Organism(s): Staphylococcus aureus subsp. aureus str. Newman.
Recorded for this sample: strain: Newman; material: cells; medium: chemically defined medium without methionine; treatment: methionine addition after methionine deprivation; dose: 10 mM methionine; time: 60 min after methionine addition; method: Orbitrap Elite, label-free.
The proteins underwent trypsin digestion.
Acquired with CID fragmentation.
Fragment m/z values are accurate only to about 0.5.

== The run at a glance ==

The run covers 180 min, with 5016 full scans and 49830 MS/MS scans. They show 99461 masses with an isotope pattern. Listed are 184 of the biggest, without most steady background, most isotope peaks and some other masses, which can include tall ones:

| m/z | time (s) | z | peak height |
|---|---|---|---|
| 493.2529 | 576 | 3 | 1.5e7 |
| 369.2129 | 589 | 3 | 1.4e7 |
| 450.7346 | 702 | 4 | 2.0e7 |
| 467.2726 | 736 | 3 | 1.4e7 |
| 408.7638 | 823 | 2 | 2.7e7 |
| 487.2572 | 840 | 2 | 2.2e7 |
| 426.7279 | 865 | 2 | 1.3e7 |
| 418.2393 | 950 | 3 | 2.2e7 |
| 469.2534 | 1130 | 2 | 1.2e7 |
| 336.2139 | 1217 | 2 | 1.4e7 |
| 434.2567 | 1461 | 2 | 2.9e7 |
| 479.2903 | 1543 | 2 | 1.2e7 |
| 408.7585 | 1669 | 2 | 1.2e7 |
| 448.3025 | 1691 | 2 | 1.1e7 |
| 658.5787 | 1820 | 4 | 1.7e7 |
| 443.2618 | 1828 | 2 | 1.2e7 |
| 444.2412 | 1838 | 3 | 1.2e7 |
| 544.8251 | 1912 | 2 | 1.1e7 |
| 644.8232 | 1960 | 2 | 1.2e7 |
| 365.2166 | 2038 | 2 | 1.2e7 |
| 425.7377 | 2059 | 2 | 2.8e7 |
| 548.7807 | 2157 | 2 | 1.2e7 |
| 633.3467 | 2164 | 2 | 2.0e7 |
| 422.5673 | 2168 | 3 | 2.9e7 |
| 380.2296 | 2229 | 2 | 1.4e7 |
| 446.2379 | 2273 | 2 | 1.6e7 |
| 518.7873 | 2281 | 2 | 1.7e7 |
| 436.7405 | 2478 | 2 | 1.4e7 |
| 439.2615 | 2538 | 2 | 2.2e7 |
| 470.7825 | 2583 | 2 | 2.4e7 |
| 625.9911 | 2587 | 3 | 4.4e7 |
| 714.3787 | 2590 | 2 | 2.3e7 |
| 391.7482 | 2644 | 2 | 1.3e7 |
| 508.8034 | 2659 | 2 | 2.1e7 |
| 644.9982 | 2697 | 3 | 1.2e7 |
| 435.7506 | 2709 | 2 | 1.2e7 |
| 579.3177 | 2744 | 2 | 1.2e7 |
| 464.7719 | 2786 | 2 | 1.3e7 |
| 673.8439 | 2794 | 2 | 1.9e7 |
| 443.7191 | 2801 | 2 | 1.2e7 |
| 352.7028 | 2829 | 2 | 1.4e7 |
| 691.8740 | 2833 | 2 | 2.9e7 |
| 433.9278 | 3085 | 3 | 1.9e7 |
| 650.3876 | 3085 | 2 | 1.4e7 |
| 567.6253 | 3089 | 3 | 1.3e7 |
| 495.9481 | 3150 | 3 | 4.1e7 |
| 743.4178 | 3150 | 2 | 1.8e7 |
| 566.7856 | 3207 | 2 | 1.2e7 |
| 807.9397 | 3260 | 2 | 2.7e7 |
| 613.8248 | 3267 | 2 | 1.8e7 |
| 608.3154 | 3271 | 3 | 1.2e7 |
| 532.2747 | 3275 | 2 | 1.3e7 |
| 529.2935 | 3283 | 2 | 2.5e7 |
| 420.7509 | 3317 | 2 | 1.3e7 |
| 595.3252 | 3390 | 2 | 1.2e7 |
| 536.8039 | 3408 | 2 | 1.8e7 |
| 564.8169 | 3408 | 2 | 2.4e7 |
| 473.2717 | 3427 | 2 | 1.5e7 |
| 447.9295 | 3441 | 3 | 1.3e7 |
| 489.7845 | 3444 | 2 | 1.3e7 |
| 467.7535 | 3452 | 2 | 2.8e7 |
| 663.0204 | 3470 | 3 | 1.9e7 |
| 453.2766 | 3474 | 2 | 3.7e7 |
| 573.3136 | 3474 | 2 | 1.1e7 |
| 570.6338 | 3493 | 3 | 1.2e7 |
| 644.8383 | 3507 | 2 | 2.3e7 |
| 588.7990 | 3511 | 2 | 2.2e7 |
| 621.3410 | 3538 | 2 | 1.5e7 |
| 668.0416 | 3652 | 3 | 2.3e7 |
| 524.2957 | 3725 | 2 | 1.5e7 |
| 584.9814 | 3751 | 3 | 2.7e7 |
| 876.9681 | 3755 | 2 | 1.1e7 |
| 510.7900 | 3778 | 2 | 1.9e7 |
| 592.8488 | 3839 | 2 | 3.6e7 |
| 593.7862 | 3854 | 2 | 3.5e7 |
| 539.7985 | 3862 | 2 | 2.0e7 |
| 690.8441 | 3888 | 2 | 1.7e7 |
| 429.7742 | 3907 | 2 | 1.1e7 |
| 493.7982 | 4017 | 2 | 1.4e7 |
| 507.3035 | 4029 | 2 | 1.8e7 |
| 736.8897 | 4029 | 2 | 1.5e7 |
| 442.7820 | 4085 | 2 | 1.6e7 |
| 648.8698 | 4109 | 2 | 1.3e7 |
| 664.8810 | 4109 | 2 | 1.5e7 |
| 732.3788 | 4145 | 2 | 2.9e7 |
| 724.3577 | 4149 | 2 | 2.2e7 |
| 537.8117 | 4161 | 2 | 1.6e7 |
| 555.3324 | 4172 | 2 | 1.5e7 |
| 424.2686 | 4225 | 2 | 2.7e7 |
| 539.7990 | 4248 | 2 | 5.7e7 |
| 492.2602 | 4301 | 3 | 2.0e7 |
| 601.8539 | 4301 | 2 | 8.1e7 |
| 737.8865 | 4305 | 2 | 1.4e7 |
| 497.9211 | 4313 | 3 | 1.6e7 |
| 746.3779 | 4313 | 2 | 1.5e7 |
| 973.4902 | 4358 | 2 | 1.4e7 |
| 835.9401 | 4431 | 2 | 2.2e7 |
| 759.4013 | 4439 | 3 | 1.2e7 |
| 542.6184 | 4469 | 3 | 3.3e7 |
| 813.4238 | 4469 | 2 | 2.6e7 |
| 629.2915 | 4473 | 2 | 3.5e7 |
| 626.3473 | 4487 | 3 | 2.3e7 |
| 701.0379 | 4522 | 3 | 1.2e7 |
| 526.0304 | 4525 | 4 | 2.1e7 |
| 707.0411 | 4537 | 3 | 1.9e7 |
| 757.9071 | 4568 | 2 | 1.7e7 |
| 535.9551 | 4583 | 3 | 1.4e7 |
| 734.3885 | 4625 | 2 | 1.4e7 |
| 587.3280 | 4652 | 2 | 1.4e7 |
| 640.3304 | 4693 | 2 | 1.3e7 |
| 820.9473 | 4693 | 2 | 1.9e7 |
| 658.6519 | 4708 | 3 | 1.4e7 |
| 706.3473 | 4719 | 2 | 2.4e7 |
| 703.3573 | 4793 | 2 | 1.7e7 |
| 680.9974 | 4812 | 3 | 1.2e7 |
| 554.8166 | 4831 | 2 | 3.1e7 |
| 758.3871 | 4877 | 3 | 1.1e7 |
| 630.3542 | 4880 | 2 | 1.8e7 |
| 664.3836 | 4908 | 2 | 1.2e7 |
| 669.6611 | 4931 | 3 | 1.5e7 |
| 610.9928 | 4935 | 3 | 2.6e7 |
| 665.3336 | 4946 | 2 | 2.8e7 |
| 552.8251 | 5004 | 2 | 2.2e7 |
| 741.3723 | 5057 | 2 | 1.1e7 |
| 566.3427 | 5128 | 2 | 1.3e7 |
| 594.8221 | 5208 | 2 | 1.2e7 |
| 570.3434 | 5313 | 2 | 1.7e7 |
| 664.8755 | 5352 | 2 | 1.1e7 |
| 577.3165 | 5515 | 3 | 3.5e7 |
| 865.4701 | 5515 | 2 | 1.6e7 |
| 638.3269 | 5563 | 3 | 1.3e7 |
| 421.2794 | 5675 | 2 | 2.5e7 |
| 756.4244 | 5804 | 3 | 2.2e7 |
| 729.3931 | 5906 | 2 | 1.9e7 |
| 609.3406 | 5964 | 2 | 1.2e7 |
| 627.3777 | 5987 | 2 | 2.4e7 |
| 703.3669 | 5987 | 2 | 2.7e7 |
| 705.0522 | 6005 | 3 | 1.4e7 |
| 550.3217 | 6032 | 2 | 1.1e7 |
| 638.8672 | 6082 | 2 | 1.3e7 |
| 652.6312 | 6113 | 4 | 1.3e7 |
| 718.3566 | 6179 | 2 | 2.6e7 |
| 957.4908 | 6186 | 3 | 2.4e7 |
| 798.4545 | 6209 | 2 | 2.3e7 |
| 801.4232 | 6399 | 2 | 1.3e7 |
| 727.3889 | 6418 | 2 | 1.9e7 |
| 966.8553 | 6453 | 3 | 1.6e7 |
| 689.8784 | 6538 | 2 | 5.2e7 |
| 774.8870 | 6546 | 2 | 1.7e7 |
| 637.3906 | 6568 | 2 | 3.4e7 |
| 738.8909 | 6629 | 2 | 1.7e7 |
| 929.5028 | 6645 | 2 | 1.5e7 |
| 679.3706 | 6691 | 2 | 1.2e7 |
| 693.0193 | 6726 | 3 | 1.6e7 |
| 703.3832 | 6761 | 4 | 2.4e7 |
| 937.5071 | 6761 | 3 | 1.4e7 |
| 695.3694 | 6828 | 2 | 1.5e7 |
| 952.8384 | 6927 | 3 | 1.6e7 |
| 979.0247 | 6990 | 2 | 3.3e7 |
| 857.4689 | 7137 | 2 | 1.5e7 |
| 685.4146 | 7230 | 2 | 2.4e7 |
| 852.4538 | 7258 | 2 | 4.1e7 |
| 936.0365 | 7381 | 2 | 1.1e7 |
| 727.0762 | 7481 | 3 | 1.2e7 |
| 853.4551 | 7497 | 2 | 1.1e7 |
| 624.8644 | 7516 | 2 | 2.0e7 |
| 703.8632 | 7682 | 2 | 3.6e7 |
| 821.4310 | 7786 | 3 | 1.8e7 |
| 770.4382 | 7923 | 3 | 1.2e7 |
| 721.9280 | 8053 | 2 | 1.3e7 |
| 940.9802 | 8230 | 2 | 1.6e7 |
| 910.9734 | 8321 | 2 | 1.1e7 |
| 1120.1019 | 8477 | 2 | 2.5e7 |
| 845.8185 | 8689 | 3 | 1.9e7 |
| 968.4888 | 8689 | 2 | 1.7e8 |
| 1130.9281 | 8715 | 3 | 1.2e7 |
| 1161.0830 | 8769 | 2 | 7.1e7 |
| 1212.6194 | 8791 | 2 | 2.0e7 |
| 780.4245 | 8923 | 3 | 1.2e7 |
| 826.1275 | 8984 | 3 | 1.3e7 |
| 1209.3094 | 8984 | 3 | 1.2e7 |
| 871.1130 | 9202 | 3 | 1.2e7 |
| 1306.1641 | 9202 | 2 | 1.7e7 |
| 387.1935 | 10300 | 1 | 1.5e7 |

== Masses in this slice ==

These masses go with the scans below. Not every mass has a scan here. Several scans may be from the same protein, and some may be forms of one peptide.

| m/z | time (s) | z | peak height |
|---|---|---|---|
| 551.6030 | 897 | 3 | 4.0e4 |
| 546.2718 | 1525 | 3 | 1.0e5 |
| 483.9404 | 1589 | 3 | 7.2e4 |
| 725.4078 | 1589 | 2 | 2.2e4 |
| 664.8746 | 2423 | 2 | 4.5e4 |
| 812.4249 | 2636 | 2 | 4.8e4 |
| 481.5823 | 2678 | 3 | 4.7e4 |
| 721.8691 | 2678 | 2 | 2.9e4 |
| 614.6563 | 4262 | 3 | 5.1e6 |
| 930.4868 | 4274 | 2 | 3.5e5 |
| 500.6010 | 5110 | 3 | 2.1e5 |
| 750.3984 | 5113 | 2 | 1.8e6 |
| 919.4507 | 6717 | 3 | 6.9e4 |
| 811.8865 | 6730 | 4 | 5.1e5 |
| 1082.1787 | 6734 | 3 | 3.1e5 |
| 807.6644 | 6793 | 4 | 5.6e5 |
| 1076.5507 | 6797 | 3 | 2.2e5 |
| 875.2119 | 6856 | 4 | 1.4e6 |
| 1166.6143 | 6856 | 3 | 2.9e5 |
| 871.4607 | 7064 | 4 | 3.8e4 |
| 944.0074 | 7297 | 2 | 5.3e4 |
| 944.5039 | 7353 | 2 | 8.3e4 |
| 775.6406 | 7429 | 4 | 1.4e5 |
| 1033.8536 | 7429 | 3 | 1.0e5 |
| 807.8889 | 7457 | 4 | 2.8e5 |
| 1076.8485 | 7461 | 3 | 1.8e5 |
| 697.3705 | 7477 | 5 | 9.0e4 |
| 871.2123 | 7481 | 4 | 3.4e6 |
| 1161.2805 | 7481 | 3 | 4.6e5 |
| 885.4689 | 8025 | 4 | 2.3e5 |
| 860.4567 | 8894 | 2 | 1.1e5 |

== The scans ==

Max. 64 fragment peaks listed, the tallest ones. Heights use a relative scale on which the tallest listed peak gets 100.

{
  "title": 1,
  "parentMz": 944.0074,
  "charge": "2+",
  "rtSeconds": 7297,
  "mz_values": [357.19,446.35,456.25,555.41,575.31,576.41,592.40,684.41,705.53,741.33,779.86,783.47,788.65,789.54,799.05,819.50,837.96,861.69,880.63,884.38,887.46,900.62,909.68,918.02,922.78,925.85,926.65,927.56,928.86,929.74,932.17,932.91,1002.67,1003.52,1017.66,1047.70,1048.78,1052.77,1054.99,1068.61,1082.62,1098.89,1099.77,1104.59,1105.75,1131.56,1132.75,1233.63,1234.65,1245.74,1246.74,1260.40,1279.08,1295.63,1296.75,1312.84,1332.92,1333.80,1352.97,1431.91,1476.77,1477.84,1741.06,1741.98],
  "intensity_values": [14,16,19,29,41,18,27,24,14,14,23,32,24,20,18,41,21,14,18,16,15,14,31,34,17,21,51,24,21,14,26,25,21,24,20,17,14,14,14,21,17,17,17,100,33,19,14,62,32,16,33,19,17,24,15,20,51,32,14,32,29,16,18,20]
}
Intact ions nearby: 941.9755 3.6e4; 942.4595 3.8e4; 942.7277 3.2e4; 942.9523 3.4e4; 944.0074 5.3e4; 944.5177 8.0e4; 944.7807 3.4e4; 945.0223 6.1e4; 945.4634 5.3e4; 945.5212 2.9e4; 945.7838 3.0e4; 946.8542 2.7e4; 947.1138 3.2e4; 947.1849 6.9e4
Proposed peptide: VQEVVVEGDINLGQFLK - 0.90
From: RNA binding protein involved in ribosome maturation (rapA, A0A7I0YLW8)
Fragment ions:
592.40 y5+
705.53 y6+ +L
819.50 y7+ +N
1047.70 y9+ +DI
1104.59 y10+ +G
1233.63 y11+ +E
1332.92 y12+ +V
1431.91 y13+ +V
357.19 b3+ +VQE
456.25 b4+ +V
555.41 b5+ +V
783.47 b7+ +VE
1068.61 b10+ +GDI
1295.63 b12+ +NL
1741.06 b16+
1048.78 y9+ iso1
1105.75 y10+ iso1
1234.65 y11+ iso1
1296.75 b12+ iso1
1333.80 y12+ iso1
1741.98 b16+ iso1

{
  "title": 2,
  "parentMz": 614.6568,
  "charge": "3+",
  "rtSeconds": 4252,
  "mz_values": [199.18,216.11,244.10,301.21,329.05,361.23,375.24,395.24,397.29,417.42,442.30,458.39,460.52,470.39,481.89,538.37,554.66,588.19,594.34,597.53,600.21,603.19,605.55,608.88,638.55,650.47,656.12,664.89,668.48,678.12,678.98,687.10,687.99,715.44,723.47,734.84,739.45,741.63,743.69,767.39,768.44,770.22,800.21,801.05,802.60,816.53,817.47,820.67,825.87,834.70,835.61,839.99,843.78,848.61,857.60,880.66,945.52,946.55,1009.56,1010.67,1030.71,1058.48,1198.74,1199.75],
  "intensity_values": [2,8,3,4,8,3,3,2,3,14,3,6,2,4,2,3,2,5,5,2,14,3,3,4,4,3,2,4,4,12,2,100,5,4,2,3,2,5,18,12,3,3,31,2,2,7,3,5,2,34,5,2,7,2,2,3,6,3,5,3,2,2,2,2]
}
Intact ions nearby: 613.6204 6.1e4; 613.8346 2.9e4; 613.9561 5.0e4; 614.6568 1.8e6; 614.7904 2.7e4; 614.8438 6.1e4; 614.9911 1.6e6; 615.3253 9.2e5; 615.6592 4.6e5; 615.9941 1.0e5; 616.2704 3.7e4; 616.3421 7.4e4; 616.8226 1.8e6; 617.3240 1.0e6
Proposed peptide: no peptide assigned

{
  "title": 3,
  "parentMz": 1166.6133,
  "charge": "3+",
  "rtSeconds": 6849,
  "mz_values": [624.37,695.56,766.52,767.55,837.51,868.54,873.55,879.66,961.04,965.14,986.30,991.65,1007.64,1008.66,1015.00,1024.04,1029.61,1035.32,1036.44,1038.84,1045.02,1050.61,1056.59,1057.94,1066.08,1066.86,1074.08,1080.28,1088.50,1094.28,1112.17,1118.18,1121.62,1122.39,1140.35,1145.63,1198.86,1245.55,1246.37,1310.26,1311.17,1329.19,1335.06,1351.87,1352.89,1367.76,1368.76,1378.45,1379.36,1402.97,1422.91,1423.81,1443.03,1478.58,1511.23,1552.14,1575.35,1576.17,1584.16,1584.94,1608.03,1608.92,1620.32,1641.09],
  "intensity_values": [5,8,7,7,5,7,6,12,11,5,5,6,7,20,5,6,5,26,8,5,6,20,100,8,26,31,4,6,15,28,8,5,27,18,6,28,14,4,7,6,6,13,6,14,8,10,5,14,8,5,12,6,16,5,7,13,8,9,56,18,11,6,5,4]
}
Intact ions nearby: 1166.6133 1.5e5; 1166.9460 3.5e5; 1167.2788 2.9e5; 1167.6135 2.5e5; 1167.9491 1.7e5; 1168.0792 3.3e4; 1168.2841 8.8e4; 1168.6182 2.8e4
Proposed peptide: FALPNAEVM(+15.99)IHQPLGGAQGQATEIEIAANHILK - 0.99
From: ATP-dependent Clp protease proteolytic subunit (clpP, A6QF76)
Fragment ions:
624.37 y5+
695.56 y6+ +A
766.52 y7+ +A
879.66 y8+ +I
1008.66 y9+ +E
1351.87 y12+ +TEI
1422.91 y13+ +A
1608.03 y15+ +GQ
868.54 y16++ +Q
961.04 y19++ +GGA
1066.08 y21++ +PL
1198.86 y23++ +HQ
1329.19 y25++ +M(+15.99)I
1378.45 y26++ +V
1443.03 y27++ +E
1478.58 y28++ +A
1584.16 y30++ +PN
1056.59 y30+++
1094.28 y31+++ +L
1367.76 b12+
1038.84 b20++
1074.08 b21++ +A
1310.26 b25++
991.65 y9-NH3+
1029.61 b20-H2O++
1352.89 y12+ iso1
1368.76 b12+ iso1
1423.81 y13+ iso1
1608.92 y15+ iso1

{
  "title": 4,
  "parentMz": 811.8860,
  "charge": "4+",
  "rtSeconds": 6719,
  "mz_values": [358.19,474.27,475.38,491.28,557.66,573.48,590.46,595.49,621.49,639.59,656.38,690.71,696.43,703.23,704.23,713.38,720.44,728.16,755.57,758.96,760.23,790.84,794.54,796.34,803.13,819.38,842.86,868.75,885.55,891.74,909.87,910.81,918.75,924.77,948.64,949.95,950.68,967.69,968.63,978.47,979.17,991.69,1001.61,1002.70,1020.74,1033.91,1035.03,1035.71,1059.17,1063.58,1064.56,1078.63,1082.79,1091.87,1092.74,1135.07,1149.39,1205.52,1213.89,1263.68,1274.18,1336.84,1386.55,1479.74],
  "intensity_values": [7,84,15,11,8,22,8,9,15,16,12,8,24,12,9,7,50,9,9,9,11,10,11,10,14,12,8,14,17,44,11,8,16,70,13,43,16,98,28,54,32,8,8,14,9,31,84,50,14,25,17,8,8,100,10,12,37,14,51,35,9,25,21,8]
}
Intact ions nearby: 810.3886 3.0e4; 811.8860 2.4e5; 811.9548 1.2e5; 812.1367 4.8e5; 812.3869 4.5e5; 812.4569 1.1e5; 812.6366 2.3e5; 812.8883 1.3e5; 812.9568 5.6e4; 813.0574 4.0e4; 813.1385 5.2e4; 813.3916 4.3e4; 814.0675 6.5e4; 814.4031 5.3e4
Proposed peptide: DTDRDNFLTAEEAKEYGLIDEVM(+15.99)VPETK - 0.99
From: ATP-dependent Clp protease proteolytic subunit (clpP, A6QF76)
Fragment ions:
474.27 y4+
573.48 y5+ +V
720.44 y6+ +M(+15.99)
819.38 y7+ +V
948.64 y8+ +E
1063.58 y9+ +D
755.57 y13++
1078.63 b9+
868.75 b15++
949.95 b16++ +Y
978.47 b17++ +G
1035.03 b18++ +L
690.71 b18+++
1091.87 b19++ +I
1149.39 b20++ +D
1213.89 b21++ +E
842.86 b22+++ +V
1336.84 b23++ +M(+15.99)
891.74 b23+++
1386.55 b24++ +V
924.77 b24+++
1033.91 b27+++ +PET
1082.79 b19-H2O++
475.38 y4+ iso1
1064.56 y9+ iso1

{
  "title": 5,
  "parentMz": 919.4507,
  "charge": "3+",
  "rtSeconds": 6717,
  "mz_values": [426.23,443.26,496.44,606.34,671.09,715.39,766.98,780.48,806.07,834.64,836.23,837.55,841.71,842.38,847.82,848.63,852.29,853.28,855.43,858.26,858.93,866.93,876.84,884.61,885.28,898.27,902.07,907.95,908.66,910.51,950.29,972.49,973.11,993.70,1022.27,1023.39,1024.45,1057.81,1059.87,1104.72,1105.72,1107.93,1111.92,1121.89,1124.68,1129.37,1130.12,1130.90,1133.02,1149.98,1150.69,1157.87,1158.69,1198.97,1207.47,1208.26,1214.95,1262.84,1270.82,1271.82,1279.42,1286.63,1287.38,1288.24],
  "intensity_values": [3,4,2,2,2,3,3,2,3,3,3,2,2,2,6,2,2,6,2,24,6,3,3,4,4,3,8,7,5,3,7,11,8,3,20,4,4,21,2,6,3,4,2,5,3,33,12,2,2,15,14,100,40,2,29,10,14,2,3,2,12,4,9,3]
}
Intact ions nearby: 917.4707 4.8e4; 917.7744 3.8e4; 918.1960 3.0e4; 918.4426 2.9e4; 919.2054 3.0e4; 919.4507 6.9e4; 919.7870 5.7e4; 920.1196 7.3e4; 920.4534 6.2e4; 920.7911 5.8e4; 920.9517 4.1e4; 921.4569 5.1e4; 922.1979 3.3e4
Proposed peptide: SGAQVGPNFEGINSEVLEYDEVFKK - 0.90
From: Formate acetyltransferase (pflB, Q99WZ7)
Fragment ions:
1057.81 y8+
950.29 y16++
1129.37 y19++ +PNF
1207.47 y21++ +VG
1157.87 y20++ or b12+

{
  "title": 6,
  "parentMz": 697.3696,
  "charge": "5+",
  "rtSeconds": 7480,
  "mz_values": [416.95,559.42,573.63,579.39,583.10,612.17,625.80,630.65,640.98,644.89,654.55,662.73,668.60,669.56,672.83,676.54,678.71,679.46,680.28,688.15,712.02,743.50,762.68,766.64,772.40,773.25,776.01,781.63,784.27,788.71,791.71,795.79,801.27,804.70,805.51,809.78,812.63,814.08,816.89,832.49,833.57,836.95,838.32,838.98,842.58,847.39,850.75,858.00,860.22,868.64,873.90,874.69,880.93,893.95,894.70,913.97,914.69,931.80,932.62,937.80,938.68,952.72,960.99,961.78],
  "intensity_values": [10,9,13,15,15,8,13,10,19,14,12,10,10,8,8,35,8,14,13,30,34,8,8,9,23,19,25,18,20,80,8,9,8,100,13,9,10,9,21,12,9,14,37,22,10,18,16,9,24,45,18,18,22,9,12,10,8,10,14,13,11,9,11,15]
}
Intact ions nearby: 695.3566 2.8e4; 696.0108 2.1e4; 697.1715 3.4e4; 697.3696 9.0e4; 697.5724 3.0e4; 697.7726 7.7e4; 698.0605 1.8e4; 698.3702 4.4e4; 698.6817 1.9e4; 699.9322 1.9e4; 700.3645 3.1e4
Proposed peptide: FALPNAEVMIHQPLGGAQGQATEIEIAANHILK isolated at M+1 - 0.55; alternatively FALPNAEVMIHQ(+0.98)PLGGAQGQATEIEIAANHILK - 0.10; alternatively FALPNAEVMIHQPLGGAQ(+0.98)GQATEIEIAANHILK - 0.05; alternatively FALPNAEVMIHQPLGGAQGQ(+0.98)ATEIEIAANHILK - 0.05
From: ATP-dependent Clp protease proteolytic subunit (clpP, A6QF76), if the peptide is right
Fragment ions, taking the likeliest candidate:
766.64 y7+
712.02 y13++
804.70 y15++ +GQ
868.64 y16++ +Q
932.62 y18++ +GA
960.99 y19++ +G
678.71 y20+++ +L
743.50 b7+
842.58 b8+ +V
781.63 b14++
838.32 b16++ +GG
873.90 b17++ +A
672.83 y20-H2O+++
676.54 b12++ or y12++

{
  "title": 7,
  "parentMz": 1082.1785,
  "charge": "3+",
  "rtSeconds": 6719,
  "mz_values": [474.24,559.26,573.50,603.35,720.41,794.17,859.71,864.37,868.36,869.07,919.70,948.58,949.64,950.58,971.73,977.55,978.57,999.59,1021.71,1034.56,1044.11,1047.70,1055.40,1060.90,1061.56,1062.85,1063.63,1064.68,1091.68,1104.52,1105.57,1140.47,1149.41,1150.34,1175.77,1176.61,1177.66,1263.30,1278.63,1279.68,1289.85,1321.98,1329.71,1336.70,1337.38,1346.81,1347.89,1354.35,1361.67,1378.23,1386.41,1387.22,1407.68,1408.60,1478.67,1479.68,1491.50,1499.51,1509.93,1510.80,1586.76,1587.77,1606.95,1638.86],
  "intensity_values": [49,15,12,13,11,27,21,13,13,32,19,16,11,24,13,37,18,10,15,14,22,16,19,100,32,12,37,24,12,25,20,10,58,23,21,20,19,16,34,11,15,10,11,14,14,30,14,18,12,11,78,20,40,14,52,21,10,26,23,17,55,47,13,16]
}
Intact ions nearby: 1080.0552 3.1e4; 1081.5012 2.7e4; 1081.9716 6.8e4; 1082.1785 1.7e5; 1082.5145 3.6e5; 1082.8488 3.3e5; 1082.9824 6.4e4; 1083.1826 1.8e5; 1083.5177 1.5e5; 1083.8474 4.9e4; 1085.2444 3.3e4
The same neutral mass as scan 4, at another charge and at about the same time. Recurring here: that scan's b19++, b23++, b24++, y4+, y5+, y6+, y8+ and y9+.
Proposed peptide: DTDRDNFLTAEEAKEYGLIDEVM(+15.99)VPETK - 0.99
From: ATP-dependent Clp protease proteolytic subunit (clpP, A6QF76)
Fragment ions:
474.24 y4+
573.50 y5+ +V
720.41 y6+ +M(+15.99)
948.58 y8+ +EV
1063.63 y9+ +D
1289.85 y11+ +LI
1346.81 y12+ +G
1509.93 y13+ +Y
1638.86 y14+ +E
919.70 y16++ +AK
1321.98 y23++
1044.11 y27+++
603.35 b5+
864.37 b7+ +NF
977.55 b8+ +L
1278.63 b11+ +TAE
1407.68 b12+ +E
1478.67 b13+ +A
1606.95 b14+ +K
868.36 b15++ +E
1091.68 b19++
1263.30 b22++ +DEV
1336.70 b23++ +M(+15.99)
1386.41 b24++ +V
1499.51 b26++ +PE
1329.71 y12-NH3+
1061.56 b9-NH3+
1149.41 b20++ or b10+
949.64 y8+ iso1
1064.68 y9+ iso1
1279.68 b11+ iso1
1347.89 y12+ iso1
1408.60 b12+ iso1
1479.68 b13+ iso1
1510.80 y13+ iso1

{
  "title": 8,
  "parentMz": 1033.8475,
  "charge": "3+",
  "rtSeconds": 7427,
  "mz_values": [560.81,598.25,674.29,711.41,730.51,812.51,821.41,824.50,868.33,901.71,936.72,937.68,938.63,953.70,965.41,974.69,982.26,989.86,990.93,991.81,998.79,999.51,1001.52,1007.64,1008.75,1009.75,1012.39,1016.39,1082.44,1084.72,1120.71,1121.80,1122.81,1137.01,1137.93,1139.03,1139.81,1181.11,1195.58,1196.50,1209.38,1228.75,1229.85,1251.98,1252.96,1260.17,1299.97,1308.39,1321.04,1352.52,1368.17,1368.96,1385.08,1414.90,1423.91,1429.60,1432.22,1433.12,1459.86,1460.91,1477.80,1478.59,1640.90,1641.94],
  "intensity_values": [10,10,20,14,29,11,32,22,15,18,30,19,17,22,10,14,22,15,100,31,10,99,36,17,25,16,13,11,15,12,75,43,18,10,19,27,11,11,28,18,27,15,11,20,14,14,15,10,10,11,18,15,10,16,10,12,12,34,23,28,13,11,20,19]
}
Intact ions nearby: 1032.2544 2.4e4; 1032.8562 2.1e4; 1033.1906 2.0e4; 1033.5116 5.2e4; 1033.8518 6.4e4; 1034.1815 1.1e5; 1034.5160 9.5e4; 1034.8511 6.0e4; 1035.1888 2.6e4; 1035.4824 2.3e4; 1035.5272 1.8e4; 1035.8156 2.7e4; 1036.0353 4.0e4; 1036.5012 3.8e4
Proposed peptide: LEHQDRIDIPELPEDAGSFLIIHQGEQ - 0.99
From: RNA binding protein involved in ribosome maturation (rapA, A0A7I0YLW8)
Fragment ions:
598.25 y5+
711.41 y6+ +I
824.50 y7+ +I
1084.72 y9+ +FL
1228.75 y11+ +GS
1414.90 y13+ +DA
1640.90 y15+ +PE
990.93 y18++ +PEL
1429.60 y25++
1007.64 b8+
1120.71 b9+ +I
560.81 b9++
1459.86 b12+ +PEL
730.51 b12++
936.72 b16++
1008.75 b18++ +GS
1082.44 b19++ +F
1251.98 b22++ +LII
999.51 b18-H2O++
1121.80 b9+ iso1
1229.85 y11+ iso1
1641.94 y15+ iso1

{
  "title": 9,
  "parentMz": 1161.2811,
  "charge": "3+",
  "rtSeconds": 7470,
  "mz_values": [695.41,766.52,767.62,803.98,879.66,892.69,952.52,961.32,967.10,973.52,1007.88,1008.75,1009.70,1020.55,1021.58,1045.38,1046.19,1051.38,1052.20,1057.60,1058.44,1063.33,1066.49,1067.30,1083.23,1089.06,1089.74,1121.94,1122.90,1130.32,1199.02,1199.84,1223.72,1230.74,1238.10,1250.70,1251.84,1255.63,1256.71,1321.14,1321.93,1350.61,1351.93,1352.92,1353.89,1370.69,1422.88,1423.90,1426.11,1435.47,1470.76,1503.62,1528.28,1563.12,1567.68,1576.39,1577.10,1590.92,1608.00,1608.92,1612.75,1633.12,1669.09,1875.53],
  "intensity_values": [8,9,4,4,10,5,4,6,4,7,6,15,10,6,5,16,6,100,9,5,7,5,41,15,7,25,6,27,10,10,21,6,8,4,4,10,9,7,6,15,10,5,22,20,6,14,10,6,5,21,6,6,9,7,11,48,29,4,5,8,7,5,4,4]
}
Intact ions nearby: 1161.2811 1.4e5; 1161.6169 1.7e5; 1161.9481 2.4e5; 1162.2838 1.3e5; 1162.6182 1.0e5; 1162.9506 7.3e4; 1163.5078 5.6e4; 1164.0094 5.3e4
Compared with scan 3, this peptide measures about 16.00 Da lighter. Shared peaks include that scan's y7+, y8+, y9+, y12+, y13+, y15+, y19++ and y23++. Moved by the same mass, divided by the ion's charge: that scan's y25++ to 1321.14, y26++ to 1370.69, y30+++ to 1051.38, y31+++ to 1089.06.
Proposed peptide: FALPNAEVMIHQPLGGAQGQATEIEIAANHILK - 0.99
From: ATP-dependent Clp protease proteolytic subunit (clpP, A6QF76)
Fragment ions:
695.41 y6+
766.52 y7+ +A
879.66 y8+ +I
1008.75 y9+ +E
1121.94 y10+ +I
1250.70 y11+ +E
1351.93 y12+ +T
1422.88 y13+ +A
1608.00 y15+ +GQ
961.32 y19++
1130.32 y22++ +QPL
1199.02 y23++ +H
1255.63 y24++ +I
1321.14 y25++ +M
1370.69 y26++ +V
1051.38 y30+++
1089.06 y31+++ +L
973.52 b9+
1223.72 b11+ +IH
1238.10 b24++
1066.49 y21++ or b21++
767.62 y7+ iso1
1009.70 y9+ iso1
1122.90 y10+ iso1
1251.84 y11+ iso1
1352.92 y12+ iso1
1423.90 y13+ iso1

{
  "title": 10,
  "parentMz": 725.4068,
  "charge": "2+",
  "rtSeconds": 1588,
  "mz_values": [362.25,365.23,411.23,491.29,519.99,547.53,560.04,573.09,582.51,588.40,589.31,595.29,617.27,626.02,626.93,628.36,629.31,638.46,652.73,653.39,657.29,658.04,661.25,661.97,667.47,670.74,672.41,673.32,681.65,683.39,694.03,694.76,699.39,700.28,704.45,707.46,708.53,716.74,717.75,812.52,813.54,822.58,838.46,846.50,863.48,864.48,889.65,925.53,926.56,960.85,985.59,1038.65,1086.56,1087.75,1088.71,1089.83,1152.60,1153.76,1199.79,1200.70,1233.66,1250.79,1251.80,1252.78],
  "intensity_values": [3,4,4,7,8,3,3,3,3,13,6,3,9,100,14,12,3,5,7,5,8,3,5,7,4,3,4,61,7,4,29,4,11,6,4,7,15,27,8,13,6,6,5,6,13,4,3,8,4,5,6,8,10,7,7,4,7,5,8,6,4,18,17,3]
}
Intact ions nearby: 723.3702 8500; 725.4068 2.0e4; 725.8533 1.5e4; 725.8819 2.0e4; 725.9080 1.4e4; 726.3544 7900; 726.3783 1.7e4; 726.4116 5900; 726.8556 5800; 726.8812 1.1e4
Proposed peptide: AKPDLILAHESQK - 0.99
From: Iron compound ABC transporter, iron compound-binding protein (NWMN_0581, A0A0H3K6J6)
Fragment ions:
362.25 y3+ +SQK
491.29 y4+ +E
628.36 y5+ +H
699.39 y6+ +A
812.52 y7+ +L
925.53 y8+ +I
1038.65 y9+ +L
519.99 y9++
1250.79 y11+ +PD
626.02 y11++
638.46 b6+
822.58 b8+ +LA
1088.71 b10+ +HE
588.40 b11++ +S
1233.66 y11-NH3+
716.74 p-H2O++
629.31 y5+ iso1
700.28 y6+ iso1
813.54 y7+ iso1
926.56 y8+ iso1
1089.83 b10+ iso1
1251.80 y11+ iso1

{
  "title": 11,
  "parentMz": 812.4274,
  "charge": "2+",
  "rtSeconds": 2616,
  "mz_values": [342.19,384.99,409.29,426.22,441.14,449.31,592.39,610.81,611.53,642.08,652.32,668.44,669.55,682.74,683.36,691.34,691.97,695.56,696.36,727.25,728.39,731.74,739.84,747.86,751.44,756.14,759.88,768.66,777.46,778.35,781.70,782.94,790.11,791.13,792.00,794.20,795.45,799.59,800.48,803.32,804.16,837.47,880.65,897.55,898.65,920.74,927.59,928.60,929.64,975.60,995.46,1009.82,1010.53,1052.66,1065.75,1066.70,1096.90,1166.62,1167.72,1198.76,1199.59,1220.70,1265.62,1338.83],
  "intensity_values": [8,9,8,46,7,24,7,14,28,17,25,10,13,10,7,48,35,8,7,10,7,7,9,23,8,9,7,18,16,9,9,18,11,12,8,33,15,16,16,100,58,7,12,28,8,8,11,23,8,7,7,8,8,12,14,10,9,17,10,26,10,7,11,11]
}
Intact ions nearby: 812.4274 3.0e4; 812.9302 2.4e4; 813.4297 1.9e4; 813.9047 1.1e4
Proposed peptide: IEVVNGDEVSRPGPR - 0.95
From: Iron compound ABC transporter, iron compound-binding protein (NWMN_0581, A0A0H3K6J6)
Fragment ions:
426.22 y4+
669.55 y6+ +SR
768.66 y7+ +V
384.99 y7++
897.55 y8+ +E
449.31 y8++
592.39 y11++ +NGD
642.08 y12++ +V
691.34 y13++ +V
756.14 y14++ +E
342.19 b3+ +IEV
1198.76 b11+
409.29 y4-NH3+
880.65 y8-NH3+
1052.66 y10-NH3+
1166.62 y11-NH3+
803.32 p-H2O++
898.65 y8+ iso1
1167.72 y11-NH3+ iso1
1199.59 b11+ iso1

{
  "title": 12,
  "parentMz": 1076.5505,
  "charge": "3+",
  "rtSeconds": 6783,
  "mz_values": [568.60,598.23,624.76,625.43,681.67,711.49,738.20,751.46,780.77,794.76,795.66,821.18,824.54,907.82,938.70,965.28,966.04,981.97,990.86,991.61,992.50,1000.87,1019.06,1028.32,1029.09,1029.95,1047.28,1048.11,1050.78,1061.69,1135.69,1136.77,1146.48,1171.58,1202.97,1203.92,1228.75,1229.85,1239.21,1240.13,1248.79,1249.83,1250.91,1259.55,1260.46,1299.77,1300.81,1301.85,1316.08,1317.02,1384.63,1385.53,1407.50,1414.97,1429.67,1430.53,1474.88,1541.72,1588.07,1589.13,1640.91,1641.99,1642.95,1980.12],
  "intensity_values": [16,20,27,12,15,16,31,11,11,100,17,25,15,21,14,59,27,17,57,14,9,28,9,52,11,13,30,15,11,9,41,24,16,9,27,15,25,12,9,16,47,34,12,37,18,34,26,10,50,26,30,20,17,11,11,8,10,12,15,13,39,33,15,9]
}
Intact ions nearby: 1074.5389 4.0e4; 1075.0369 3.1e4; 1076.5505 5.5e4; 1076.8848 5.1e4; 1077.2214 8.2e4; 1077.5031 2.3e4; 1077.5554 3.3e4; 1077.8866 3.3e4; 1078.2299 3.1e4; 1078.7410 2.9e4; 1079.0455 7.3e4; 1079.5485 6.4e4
Relative to scan 8, this peptide measures about 128.11 Da heavier. The peaks in common include scan 8's y5+, y6+, y7+, y11+, y15+, y18++ and y25++. Shifted by that mass, divided by the ion's charge: scan 8's b8+ to 1135.69 (b9+ here), b9+ to 1248.79 (b10+ here), b12+ to 1588.07 (b13+ here), b12++ to 794.76 (b13++ here), b16++ to 1000.87 (b17++ here).
Proposed peptide: KLEHQDRIDIPELPEDAGSFLIIHQGEQ - 0.99
From: RNA binding protein involved in ribosome maturation (rapA, A0A7I0YLW8)
Fragment ions:
598.23 y5+
711.49 y6+ +I
824.54 y7+ +I
1171.58 y10+ +SFL
1228.75 y11+ +G
1299.77 y12+ +A
1640.91 y15+ +PED
821.18 y15++
1980.12 y18+ +PEL
990.86 y18++
1047.28 y19++ +I
1239.21 y22++ +RID
1429.67 y25++ +HQD
751.46 b6+
1135.69 b9+ +RID
568.60 b9++
1248.79 b10+ +I
1474.88 b12+ +PE
738.20 b12++
1588.07 b13+ +L
794.76 b13++
965.28 b16++ +PED
1000.87 b17++ +A
1146.48 b20++ +GSF
1202.97 b21++ +L
1259.55 b22++ +I
1316.08 b23++ +I
1384.63 b24++ +H
991.61 b17-H2O++
907.82 b15++ or y24+++
1136.77 b9+ iso1
1229.85 y11+ iso1
1249.83 b10+ iso1
1300.81 y12+ iso1
1589.13 b13+ iso1
1641.99 y15+ iso1

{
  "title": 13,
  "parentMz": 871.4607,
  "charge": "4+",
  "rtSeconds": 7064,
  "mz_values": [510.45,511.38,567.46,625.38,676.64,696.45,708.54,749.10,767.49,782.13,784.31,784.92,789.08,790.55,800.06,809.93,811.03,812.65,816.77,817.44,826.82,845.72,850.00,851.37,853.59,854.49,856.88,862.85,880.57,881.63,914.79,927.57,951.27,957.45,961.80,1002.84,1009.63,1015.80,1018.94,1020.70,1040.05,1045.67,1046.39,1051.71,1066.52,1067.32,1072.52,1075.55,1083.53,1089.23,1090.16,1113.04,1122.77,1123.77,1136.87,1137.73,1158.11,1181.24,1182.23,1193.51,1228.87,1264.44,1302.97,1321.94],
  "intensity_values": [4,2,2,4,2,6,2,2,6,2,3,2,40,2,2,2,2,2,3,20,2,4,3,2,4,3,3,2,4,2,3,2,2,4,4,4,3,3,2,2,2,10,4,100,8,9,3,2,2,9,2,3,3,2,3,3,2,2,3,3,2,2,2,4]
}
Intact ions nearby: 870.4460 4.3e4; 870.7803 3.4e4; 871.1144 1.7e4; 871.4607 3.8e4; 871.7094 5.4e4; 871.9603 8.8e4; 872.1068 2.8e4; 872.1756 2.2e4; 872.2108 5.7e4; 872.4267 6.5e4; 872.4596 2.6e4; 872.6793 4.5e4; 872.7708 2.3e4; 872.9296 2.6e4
Proposed peptide: FALPNAEVMIHQPLGGAQGQATEIEIAAN(+0.98)HILK - 0.90
From: ATP-dependent Clp protease proteolytic subunit (clpP, A6QF76)
Fragment ions:
510.45 y4+
625.38 y5+ +N(+0.98)
696.45 y6+ +A
767.49 y7+ +A
880.57 y8+ +I
1009.63 y9+ +E
1122.77 y10+ +I
1051.71 y30+++
1089.23 y31+++ +L
1181.24 b23++
1045.67 y30-NH3+++ or y30-H2O+++
881.63 y8+ iso1
1123.77 y10+ iso1

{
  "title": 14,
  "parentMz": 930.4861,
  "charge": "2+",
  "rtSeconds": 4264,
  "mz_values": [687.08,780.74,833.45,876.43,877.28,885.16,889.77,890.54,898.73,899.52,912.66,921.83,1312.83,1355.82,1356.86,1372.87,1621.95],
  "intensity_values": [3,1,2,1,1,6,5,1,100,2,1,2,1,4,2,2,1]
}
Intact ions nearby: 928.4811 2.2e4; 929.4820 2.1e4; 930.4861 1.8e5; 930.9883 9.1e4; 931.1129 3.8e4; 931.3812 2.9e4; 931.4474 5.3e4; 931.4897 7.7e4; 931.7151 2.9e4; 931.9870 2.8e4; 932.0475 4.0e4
Proposed peptide: M(+15.99)NLIPTVIETTNRGER - 0.60
From: ATP-dependent Clp protease proteolytic subunit (clpP, A6QF76), if the peptide is right
Fragment ions:
833.45 y7+
687.08 y12++
898.73 b8+
1355.82 y12-NH3+
921.83 p-H2O++
1356.86 y12-NH3+ iso1

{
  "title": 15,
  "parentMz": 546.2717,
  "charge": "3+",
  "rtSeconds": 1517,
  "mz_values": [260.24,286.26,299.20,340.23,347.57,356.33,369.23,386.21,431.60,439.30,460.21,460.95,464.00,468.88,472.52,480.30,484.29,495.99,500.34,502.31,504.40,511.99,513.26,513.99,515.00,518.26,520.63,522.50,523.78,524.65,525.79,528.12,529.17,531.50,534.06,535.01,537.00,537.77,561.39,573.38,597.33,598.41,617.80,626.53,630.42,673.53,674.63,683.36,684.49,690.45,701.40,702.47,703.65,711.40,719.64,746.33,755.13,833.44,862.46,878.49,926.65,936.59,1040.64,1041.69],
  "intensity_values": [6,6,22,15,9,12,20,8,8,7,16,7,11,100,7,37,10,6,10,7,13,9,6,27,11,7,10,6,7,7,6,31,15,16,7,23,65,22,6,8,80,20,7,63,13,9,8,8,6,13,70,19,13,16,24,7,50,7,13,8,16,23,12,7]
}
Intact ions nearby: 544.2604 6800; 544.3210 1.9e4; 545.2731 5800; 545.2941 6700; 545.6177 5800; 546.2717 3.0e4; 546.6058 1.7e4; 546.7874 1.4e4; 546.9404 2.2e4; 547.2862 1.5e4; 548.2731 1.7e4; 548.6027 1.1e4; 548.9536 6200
Proposed peptide: KAGEPFAPGANPMHGR - 0.99
From: Formate acetyltransferase (pflB, Q99WZ7)
Fragment ions:
369.23 y3+ +HGR
500.34 y4+ +M
597.33 y5+ +P
299.20 y5++
711.40 y6+ +N
356.33 y6++
936.59 y9+ +PGA
468.88 y9++
504.40 y10++ +A
626.53 y12++ +PF
719.64 y14++ +GE
480.30 y14+++
755.13 y15++ +A
386.21 b4+
630.42 b6+ +PF
701.40 b7+ +A
926.65 b10+ +PGA
464.00 b10++
1040.64 b11+ +N
683.36 b7-H2O+
511.99 b11-H2O++
598.41 y5+ iso1
702.47 b7+ iso1
1041.69 b11+ iso1

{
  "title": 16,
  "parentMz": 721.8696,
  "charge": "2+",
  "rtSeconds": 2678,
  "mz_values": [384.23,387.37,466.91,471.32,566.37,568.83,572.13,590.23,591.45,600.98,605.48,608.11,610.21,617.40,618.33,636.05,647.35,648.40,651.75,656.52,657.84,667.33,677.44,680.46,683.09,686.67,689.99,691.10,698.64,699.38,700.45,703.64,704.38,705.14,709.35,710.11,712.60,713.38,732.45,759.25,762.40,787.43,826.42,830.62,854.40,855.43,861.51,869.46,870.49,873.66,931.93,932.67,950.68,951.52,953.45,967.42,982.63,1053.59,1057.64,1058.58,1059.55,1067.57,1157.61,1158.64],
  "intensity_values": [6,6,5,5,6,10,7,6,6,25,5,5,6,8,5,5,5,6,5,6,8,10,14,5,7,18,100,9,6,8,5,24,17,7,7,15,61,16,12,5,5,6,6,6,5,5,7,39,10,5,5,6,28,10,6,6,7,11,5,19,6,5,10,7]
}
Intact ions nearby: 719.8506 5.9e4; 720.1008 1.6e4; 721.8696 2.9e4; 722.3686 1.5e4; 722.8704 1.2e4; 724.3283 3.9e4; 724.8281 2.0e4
Proposed peptide: IEM(+15.99)ALHDTEIVR - 0.99
From: Formate acetyltransferase (pflB, Q99WZ7)
Fragment ions:
387.37 y3+ +IVR
617.40 y5+ +TE
732.45 y6+ +D
869.46 y7+ +H
982.63 y8+ +L
1053.59 y9+ +A
600.98 y10++ +M(+15.99)
826.42 b7+
712.60 p-H2O++
870.49 y7+ iso1

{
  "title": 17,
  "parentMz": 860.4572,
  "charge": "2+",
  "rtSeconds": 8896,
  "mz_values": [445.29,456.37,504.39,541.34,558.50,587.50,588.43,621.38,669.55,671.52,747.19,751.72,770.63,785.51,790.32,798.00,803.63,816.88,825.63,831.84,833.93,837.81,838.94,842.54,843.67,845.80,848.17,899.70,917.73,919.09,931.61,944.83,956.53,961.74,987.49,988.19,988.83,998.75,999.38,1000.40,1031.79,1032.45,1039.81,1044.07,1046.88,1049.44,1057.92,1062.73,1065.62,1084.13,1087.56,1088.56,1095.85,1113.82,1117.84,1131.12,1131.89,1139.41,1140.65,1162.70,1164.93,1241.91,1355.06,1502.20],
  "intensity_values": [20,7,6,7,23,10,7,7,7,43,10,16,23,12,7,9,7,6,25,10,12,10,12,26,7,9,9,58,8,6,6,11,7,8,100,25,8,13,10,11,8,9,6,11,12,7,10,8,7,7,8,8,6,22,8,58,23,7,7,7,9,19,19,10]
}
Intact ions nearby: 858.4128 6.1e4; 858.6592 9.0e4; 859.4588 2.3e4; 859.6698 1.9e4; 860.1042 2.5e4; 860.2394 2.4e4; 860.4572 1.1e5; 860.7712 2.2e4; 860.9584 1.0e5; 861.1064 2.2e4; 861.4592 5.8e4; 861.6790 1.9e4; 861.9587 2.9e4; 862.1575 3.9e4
Proposed peptide: W(+31.99)FLQDVEVLINGVR - 0.90
From: RNA binding protein involved in ribosome maturation (rapA, A0A7I0YLW8)
Fragment ions:
445.29 y4+
558.50 y5+ +I
671.52 y6+ +L
770.63 y7+ +V
899.70 y8+ +E
998.75 y9+ +V
1113.82 y10+ +D
1241.91 y11+ +Q
1355.06 y12+ +L
751.72 y13++ +F
1162.70 b9+
1095.85 y10-H2O+
803.63 b6-H2O+

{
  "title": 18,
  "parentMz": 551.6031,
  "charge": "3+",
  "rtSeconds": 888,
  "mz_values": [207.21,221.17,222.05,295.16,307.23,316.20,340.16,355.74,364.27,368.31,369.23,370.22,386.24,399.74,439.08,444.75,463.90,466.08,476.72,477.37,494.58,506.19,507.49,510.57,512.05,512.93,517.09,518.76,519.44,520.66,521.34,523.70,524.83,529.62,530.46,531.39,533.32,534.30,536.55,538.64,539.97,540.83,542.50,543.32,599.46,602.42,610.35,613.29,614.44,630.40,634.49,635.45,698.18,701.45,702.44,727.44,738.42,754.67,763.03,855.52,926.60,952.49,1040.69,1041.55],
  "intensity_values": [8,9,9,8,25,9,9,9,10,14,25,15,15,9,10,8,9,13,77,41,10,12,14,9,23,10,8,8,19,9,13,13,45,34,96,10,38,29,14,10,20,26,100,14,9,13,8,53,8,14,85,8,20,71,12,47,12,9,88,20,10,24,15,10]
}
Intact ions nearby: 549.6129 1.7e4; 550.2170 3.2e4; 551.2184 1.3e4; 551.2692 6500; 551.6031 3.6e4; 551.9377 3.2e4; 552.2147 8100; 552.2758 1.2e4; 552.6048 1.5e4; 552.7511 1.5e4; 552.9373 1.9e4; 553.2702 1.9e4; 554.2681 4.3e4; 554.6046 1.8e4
Compared with scan 15, the neutral mass is about 15.99 Da heavier. Recurring here: that scan's b4+, b6+, b7+, b10+, b10++, b11+ and y3+. Moved by the same mass, divided by the ion's charge: that scan's y5+ to 613.29, y6+ to 727.44, y6++ to 364.27, y9+ to 952.49, y9++ to 476.72.
Proposed peptide: KAGEPFAPGANPM(+15.99)HGR - 0.99
From: Formate acetyltransferase (pflB, Q99WZ7)
Fragment ions:
369.23 y3+ +HGR
613.29 y5+ +PM(+15.99)
727.44 y6+ +N
364.27 y6++
952.49 y9+ +PGA
476.72 y9++
634.49 y12++ +PFA
763.03 y15++ +AGE
386.24 b4+
630.40 b6+ +PF
701.45 b7+ +A
926.60 b10+ +PGA
463.90 b10++
1040.69 b11+ +N
368.31 b4-H2O+
602.42 a6+
399.74 b8++ or y7++
855.52 b9+ or y8+
614.44 y5+ iso1
702.44 b7+ iso1
1041.55 b11+ iso1

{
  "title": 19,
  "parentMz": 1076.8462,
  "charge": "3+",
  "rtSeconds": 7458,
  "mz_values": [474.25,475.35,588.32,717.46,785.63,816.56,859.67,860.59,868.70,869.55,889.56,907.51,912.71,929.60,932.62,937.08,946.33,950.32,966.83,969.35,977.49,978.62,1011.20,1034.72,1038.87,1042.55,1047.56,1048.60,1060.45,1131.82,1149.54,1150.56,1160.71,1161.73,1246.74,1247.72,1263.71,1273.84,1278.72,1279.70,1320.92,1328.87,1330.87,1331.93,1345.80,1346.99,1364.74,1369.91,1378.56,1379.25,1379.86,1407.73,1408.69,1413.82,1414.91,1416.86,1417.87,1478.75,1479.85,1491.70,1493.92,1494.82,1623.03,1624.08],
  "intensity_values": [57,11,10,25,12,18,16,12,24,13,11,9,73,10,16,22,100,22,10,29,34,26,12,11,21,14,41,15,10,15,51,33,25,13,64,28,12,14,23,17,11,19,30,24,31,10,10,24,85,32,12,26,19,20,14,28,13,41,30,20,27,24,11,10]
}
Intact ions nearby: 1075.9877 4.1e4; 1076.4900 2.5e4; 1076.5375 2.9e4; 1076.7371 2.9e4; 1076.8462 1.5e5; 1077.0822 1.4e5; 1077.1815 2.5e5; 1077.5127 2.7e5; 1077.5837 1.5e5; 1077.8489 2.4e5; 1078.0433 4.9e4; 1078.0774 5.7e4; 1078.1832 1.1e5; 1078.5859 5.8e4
Relative to scan 7, the neutral mass is about 16.00 Da lighter. Recurring here: that scan's b8+, b11+, b12+, b13+, b15++ and y4+. Shifted by that mass, divided by the ion's charge: scan 7's b23++ to 1328.87, b24++ to 1378.56, y8+ to 932.62, y9+ to 1047.56, y11+ to 1273.84.
Proposed peptide: DTDRDNFLTAEEAKEYGLIDEVMVPETK - 0.99
From: ATP-dependent Clp protease proteolytic subunit (clpP, A6QF76)
Fragment ions:
474.25 y4+
932.62 y8+
1047.56 y9+ +D
1160.71 y10+ +I
1273.84 y11+ +L
1330.87 y12+ +G
1493.92 y13+ +Y
1623.03 y14+ +E
966.83 y25+++
1038.87 y27+++ +TD
717.46 b6+
977.49 b8+ +FL
1278.72 b11+ +TAE
1407.73 b12+ +E
1478.75 b13+ +A
868.70 b15++ +KE
950.32 b16++ +Y
1328.87 b23++
1378.56 b24++ +V
859.67 b15-H2O++
475.35 y4+ iso1
1048.60 y9+ iso1
1161.73 y10+ iso1
1279.70 b11+ iso1
1331.93 y12+ iso1
1408.69 b12+ iso1
1479.85 b13+ iso1
1494.82 y13+ iso1
1624.08 y14+ iso1

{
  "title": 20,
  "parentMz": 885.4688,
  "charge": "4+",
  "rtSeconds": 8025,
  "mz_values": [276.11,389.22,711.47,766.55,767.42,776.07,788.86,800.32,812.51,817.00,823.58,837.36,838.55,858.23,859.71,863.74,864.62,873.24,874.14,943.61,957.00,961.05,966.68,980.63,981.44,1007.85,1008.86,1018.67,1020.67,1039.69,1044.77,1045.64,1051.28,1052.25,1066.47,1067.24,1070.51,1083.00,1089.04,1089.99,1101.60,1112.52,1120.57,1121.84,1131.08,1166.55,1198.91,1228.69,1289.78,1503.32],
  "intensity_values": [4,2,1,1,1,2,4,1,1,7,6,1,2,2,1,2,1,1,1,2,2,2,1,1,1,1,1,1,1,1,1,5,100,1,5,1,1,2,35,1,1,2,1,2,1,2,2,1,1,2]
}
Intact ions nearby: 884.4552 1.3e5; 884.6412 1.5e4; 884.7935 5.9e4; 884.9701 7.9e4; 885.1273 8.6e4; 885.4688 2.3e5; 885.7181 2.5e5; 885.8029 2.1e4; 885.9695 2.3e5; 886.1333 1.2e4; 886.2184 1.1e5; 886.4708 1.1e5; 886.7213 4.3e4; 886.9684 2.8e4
Against scan 9, this peptide measures about 57.02 Da heavier. Shared peaks include that scan's y19++, y23++, y30+++ and y31+++.
Proposed peptide: (+57.02)-FALPNAEVMIHQPLGGAQGQATEIEIAANHILK - 0.70
From: ATP-dependent Clp protease proteolytic subunit (clpP, A6QF76), if the peptide is right
Fragment ions:
961.05 y19++
1066.47 y21++ +PL
1198.91 y23++ +HQ
1051.28 y30+++
1089.04 y31+++ +L
1112.52 y32+++ +A
276.11 b2+ +(+57.02)-FA
838.55 b15++

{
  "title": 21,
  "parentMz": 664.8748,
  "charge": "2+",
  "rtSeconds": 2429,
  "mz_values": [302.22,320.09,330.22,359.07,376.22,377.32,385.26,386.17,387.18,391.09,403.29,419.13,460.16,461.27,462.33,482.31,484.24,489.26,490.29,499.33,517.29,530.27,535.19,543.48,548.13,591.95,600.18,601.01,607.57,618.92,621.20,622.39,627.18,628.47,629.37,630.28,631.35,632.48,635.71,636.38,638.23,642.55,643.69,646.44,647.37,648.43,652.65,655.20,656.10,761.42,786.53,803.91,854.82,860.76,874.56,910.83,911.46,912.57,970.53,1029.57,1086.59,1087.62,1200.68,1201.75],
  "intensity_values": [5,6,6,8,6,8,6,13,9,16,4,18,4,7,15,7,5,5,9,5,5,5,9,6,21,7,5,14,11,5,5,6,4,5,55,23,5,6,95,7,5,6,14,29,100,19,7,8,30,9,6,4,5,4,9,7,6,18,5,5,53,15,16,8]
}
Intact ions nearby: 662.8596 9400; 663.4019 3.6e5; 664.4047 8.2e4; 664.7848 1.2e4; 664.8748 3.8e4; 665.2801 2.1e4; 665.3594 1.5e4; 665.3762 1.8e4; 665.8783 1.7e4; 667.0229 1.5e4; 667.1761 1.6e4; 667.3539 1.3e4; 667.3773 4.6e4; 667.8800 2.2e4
Proposed peptide: KNPDILISTEAK - 0.99
From: Iron compound ABC transporter, iron compound-binding protein (NWMN_0581, A0A0H3K6J6)
Fragment ions:
535.19 y5+
761.42 y7+ +LI
874.56 y8+ +I
1086.59 y10+ +PD
1200.68 y11+ +N
601.01 y11++
330.22 y3-NH3+
517.29 y5-H2O+
656.10 p-H2O++
1087.62 y10+ iso1
1201.75 y11+ iso1

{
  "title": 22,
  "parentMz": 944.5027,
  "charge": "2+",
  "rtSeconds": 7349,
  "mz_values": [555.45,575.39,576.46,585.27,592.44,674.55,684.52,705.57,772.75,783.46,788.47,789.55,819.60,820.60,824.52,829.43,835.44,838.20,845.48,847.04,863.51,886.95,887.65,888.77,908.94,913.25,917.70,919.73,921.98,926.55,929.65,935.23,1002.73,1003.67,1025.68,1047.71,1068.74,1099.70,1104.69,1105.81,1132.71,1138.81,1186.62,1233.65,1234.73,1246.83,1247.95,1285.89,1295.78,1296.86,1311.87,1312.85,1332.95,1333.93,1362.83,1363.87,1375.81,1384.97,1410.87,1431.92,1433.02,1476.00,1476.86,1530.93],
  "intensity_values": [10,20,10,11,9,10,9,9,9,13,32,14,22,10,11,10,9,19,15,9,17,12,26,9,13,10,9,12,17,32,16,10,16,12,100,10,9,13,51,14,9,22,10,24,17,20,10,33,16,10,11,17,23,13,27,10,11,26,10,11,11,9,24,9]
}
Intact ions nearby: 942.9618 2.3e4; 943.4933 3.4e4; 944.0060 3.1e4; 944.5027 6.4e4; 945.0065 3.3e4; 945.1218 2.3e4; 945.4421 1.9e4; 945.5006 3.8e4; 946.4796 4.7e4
Proposed peptide: VQEVVVEGDINLGQFLK isolated at M+1 - 0.60; alternatively VQ(+0.98)EVVVEGDINLGQFLK - 0.05; alternatively VQEVVVEGDIN(+0.98)LGQFLK - 0.05
From: RNA binding protein involved in ribosome maturation (rapA, A0A7I0YLW8), if the peptide is right
Fragment ions, taking the likeliest candidate:
592.44 y5+
705.57 y6+ +L
819.60 y7+ +N
1047.71 y9+ +DI
1104.69 y10+ +G
1233.65 y11+ +E
1332.95 y12+ +V
1431.92 y13+ +V
1530.93 y14+ +V
555.45 b5+
783.46 b7+ +VE
1068.74 b10+ +GDI
1295.78 b12+ +NL
575.39 y5-NH3+
935.23 p-H2O++
820.60 y7+ iso1
1105.81 y10+ iso1
1234.73 y11+ iso1
1296.86 b12+ iso1
1333.93 y12+ iso1
1433.02 y13+ iso1

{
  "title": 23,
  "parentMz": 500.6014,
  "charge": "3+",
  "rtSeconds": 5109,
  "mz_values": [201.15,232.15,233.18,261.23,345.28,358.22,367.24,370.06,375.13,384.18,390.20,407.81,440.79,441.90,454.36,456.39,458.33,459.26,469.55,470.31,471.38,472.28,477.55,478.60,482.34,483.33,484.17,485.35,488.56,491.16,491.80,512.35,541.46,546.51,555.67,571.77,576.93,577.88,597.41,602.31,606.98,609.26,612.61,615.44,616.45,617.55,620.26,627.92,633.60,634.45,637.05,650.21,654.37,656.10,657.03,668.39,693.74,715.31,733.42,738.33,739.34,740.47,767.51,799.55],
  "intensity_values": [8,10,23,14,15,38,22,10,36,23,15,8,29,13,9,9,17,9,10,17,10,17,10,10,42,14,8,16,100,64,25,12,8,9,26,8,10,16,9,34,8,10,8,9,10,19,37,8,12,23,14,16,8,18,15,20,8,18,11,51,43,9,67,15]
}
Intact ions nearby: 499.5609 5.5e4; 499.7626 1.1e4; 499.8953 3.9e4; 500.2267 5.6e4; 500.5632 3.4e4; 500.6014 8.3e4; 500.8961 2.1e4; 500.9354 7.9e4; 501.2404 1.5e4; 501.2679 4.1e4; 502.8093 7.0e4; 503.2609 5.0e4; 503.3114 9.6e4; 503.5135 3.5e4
Proposed peptide: M(+15.99)NLIPT(-18.01)VIETTNR - 0.85
From: ATP-dependent Clp protease proteolytic subunit (clpP, A6QF76)
Fragment ions:
390.20 y3+ +TNR
491.16 y4+ +T
620.26 y5+ +E
733.42 y6+ +I
367.24 y6++
458.33 y8++ +T(-18.01)V
375.13 b3+ +M(+15.99)NL
668.39 b6+ +IPT(-18.01)
767.51 b7+ +V
384.18 b7++
440.79 b8++ +I
654.37 b12-H2O++
358.22 b3-NH3+ or y6-H2O++

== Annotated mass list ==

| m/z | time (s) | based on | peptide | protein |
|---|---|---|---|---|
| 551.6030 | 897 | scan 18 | KAGEPFAPGANPM(+15.99)HGR | pflB |
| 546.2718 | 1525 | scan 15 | KAGEPFAPGANPMHGR | pflB |
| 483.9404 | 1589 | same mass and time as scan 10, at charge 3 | AKPDLILAHESQK | Iron compound ABC transporter, iron compound-binding protein (A0A0H3K6J6) |
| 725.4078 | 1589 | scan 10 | AKPDLILAHESQK | Iron compound ABC transporter, iron compound-binding protein (A0A0H3K6J6) |
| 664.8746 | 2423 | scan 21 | KNPDILISTEAK | Iron compound ABC transporter, iron compound-binding protein (A0A0H3K6J6) |
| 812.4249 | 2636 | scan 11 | IEVVNGDEVSRPGPR | Iron compound ABC transporter, iron compound-binding protein (A0A0H3K6J6) |
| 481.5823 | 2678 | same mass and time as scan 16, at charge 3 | IEM(+15.99)ALHDTEIVR | pflB |
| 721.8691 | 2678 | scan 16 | IEM(+15.99)ALHDTEIVR | pflB |
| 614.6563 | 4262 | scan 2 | unknown | - |
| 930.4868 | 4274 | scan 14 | M(+15.99)NLIPTVIETTNRGER (uncertain) | clpP, if the peptide is right |
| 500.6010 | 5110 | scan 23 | M(+15.99)NLIPT(-18.01)VIETTNR | clpP |
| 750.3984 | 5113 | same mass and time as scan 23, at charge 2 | M(+15.99)NLIPT(-18.01)VIETTNR | clpP |
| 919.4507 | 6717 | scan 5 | SGAQVGPNFEGINSEVLEYDEVFKK | pflB |
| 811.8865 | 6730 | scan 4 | DTDRDNFLTAEEAKEYGLIDEVM(+15.99)VPETK | clpP |
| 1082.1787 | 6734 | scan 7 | DTDRDNFLTAEEAKEYGLIDEVM(+15.99)VPETK | clpP |
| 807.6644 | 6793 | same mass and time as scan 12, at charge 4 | KLEHQDRIDIPELPEDAGSFLIIHQGEQ | rapA |
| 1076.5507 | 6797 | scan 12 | KLEHQDRIDIPELPEDAGSFLIIHQGEQ | rapA |
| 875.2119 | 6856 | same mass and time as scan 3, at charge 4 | FALPNAEVM(+15.99)IHQPLGGAQGQATEIEIAANHILK | clpP |
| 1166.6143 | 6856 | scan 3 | FALPNAEVM(+15.99)IHQPLGGAQGQATEIEIAANHILK | clpP |
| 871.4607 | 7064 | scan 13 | FALPNAEVMIHQPLGGAQGQATEIEIAAN(+0.98)HILK | clpP |
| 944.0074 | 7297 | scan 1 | VQEVVVEGDINLGQFLK | rapA |
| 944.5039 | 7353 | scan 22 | VQEVVVEGDINLGQFLK isolated at M+1 (uncertain) | rapA, if the peptide is right |
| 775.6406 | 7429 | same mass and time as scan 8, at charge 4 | LEHQDRIDIPELPEDAGSFLIIHQGEQ | rapA |
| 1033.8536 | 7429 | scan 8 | LEHQDRIDIPELPEDAGSFLIIHQGEQ | rapA |
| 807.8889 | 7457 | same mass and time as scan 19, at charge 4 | DTDRDNFLTAEEAKEYGLIDEVMVPETK | clpP |
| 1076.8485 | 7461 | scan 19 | DTDRDNFLTAEEAKEYGLIDEVMVPETK | clpP |
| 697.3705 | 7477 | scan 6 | FALPNAEVMIHQPLGGAQGQATEIEIAANHILK isolated at M+1 (uncertain) | clpP, if the peptide is right |
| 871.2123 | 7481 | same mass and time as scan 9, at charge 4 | FALPNAEVMIHQPLGGAQGQATEIEIAANHILK | clpP |
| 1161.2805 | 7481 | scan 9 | FALPNAEVMIHQPLGGAQGQATEIEIAANHILK | clpP |
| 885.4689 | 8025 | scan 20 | (+57.02)-FALPNAEVMIHQPLGGAQGQATEIEIAANHILK (uncertain) | clpP, if the peptide is right |
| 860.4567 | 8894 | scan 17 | W(+31.99)FLQDVEVLINGVR | rapA |

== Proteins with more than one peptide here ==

- Scans 1, 8, 12 and 17: 4 peptides of RNA binding protein involved in ribosome maturation (rapA, A0A7I0YLW8). These scans cover residues 2-18, 31-44 and 51-78 of its 78 residues. Scan 22 may belong here too.
- Scans 3, 4, 7, 9, 13, 19 and 23: 3 peptides of ATP-dependent Clp protease proteolytic subunit (clpP, A6QF76). These scans cover residues 1-13, 113-145 and 168-195 of its 195 residues. Scans 6, 14 and 20 may belong here too.
- Scans 5, 15, 16 and 18: 3 peptides of Formate acetyltransferase (pflB, Q99WZ7). These scans cover residues 449-473, 504-515 and 619-634 of its 749 residues.
- Scans 10, 11 and 21: 3 peptides of Iron compound ABC transporter, iron compound-binding protein (NWMN_0581, A0A0H3K6J6). These scans cover residues 95-107, 229-240 and 266-280 of its 295 residues.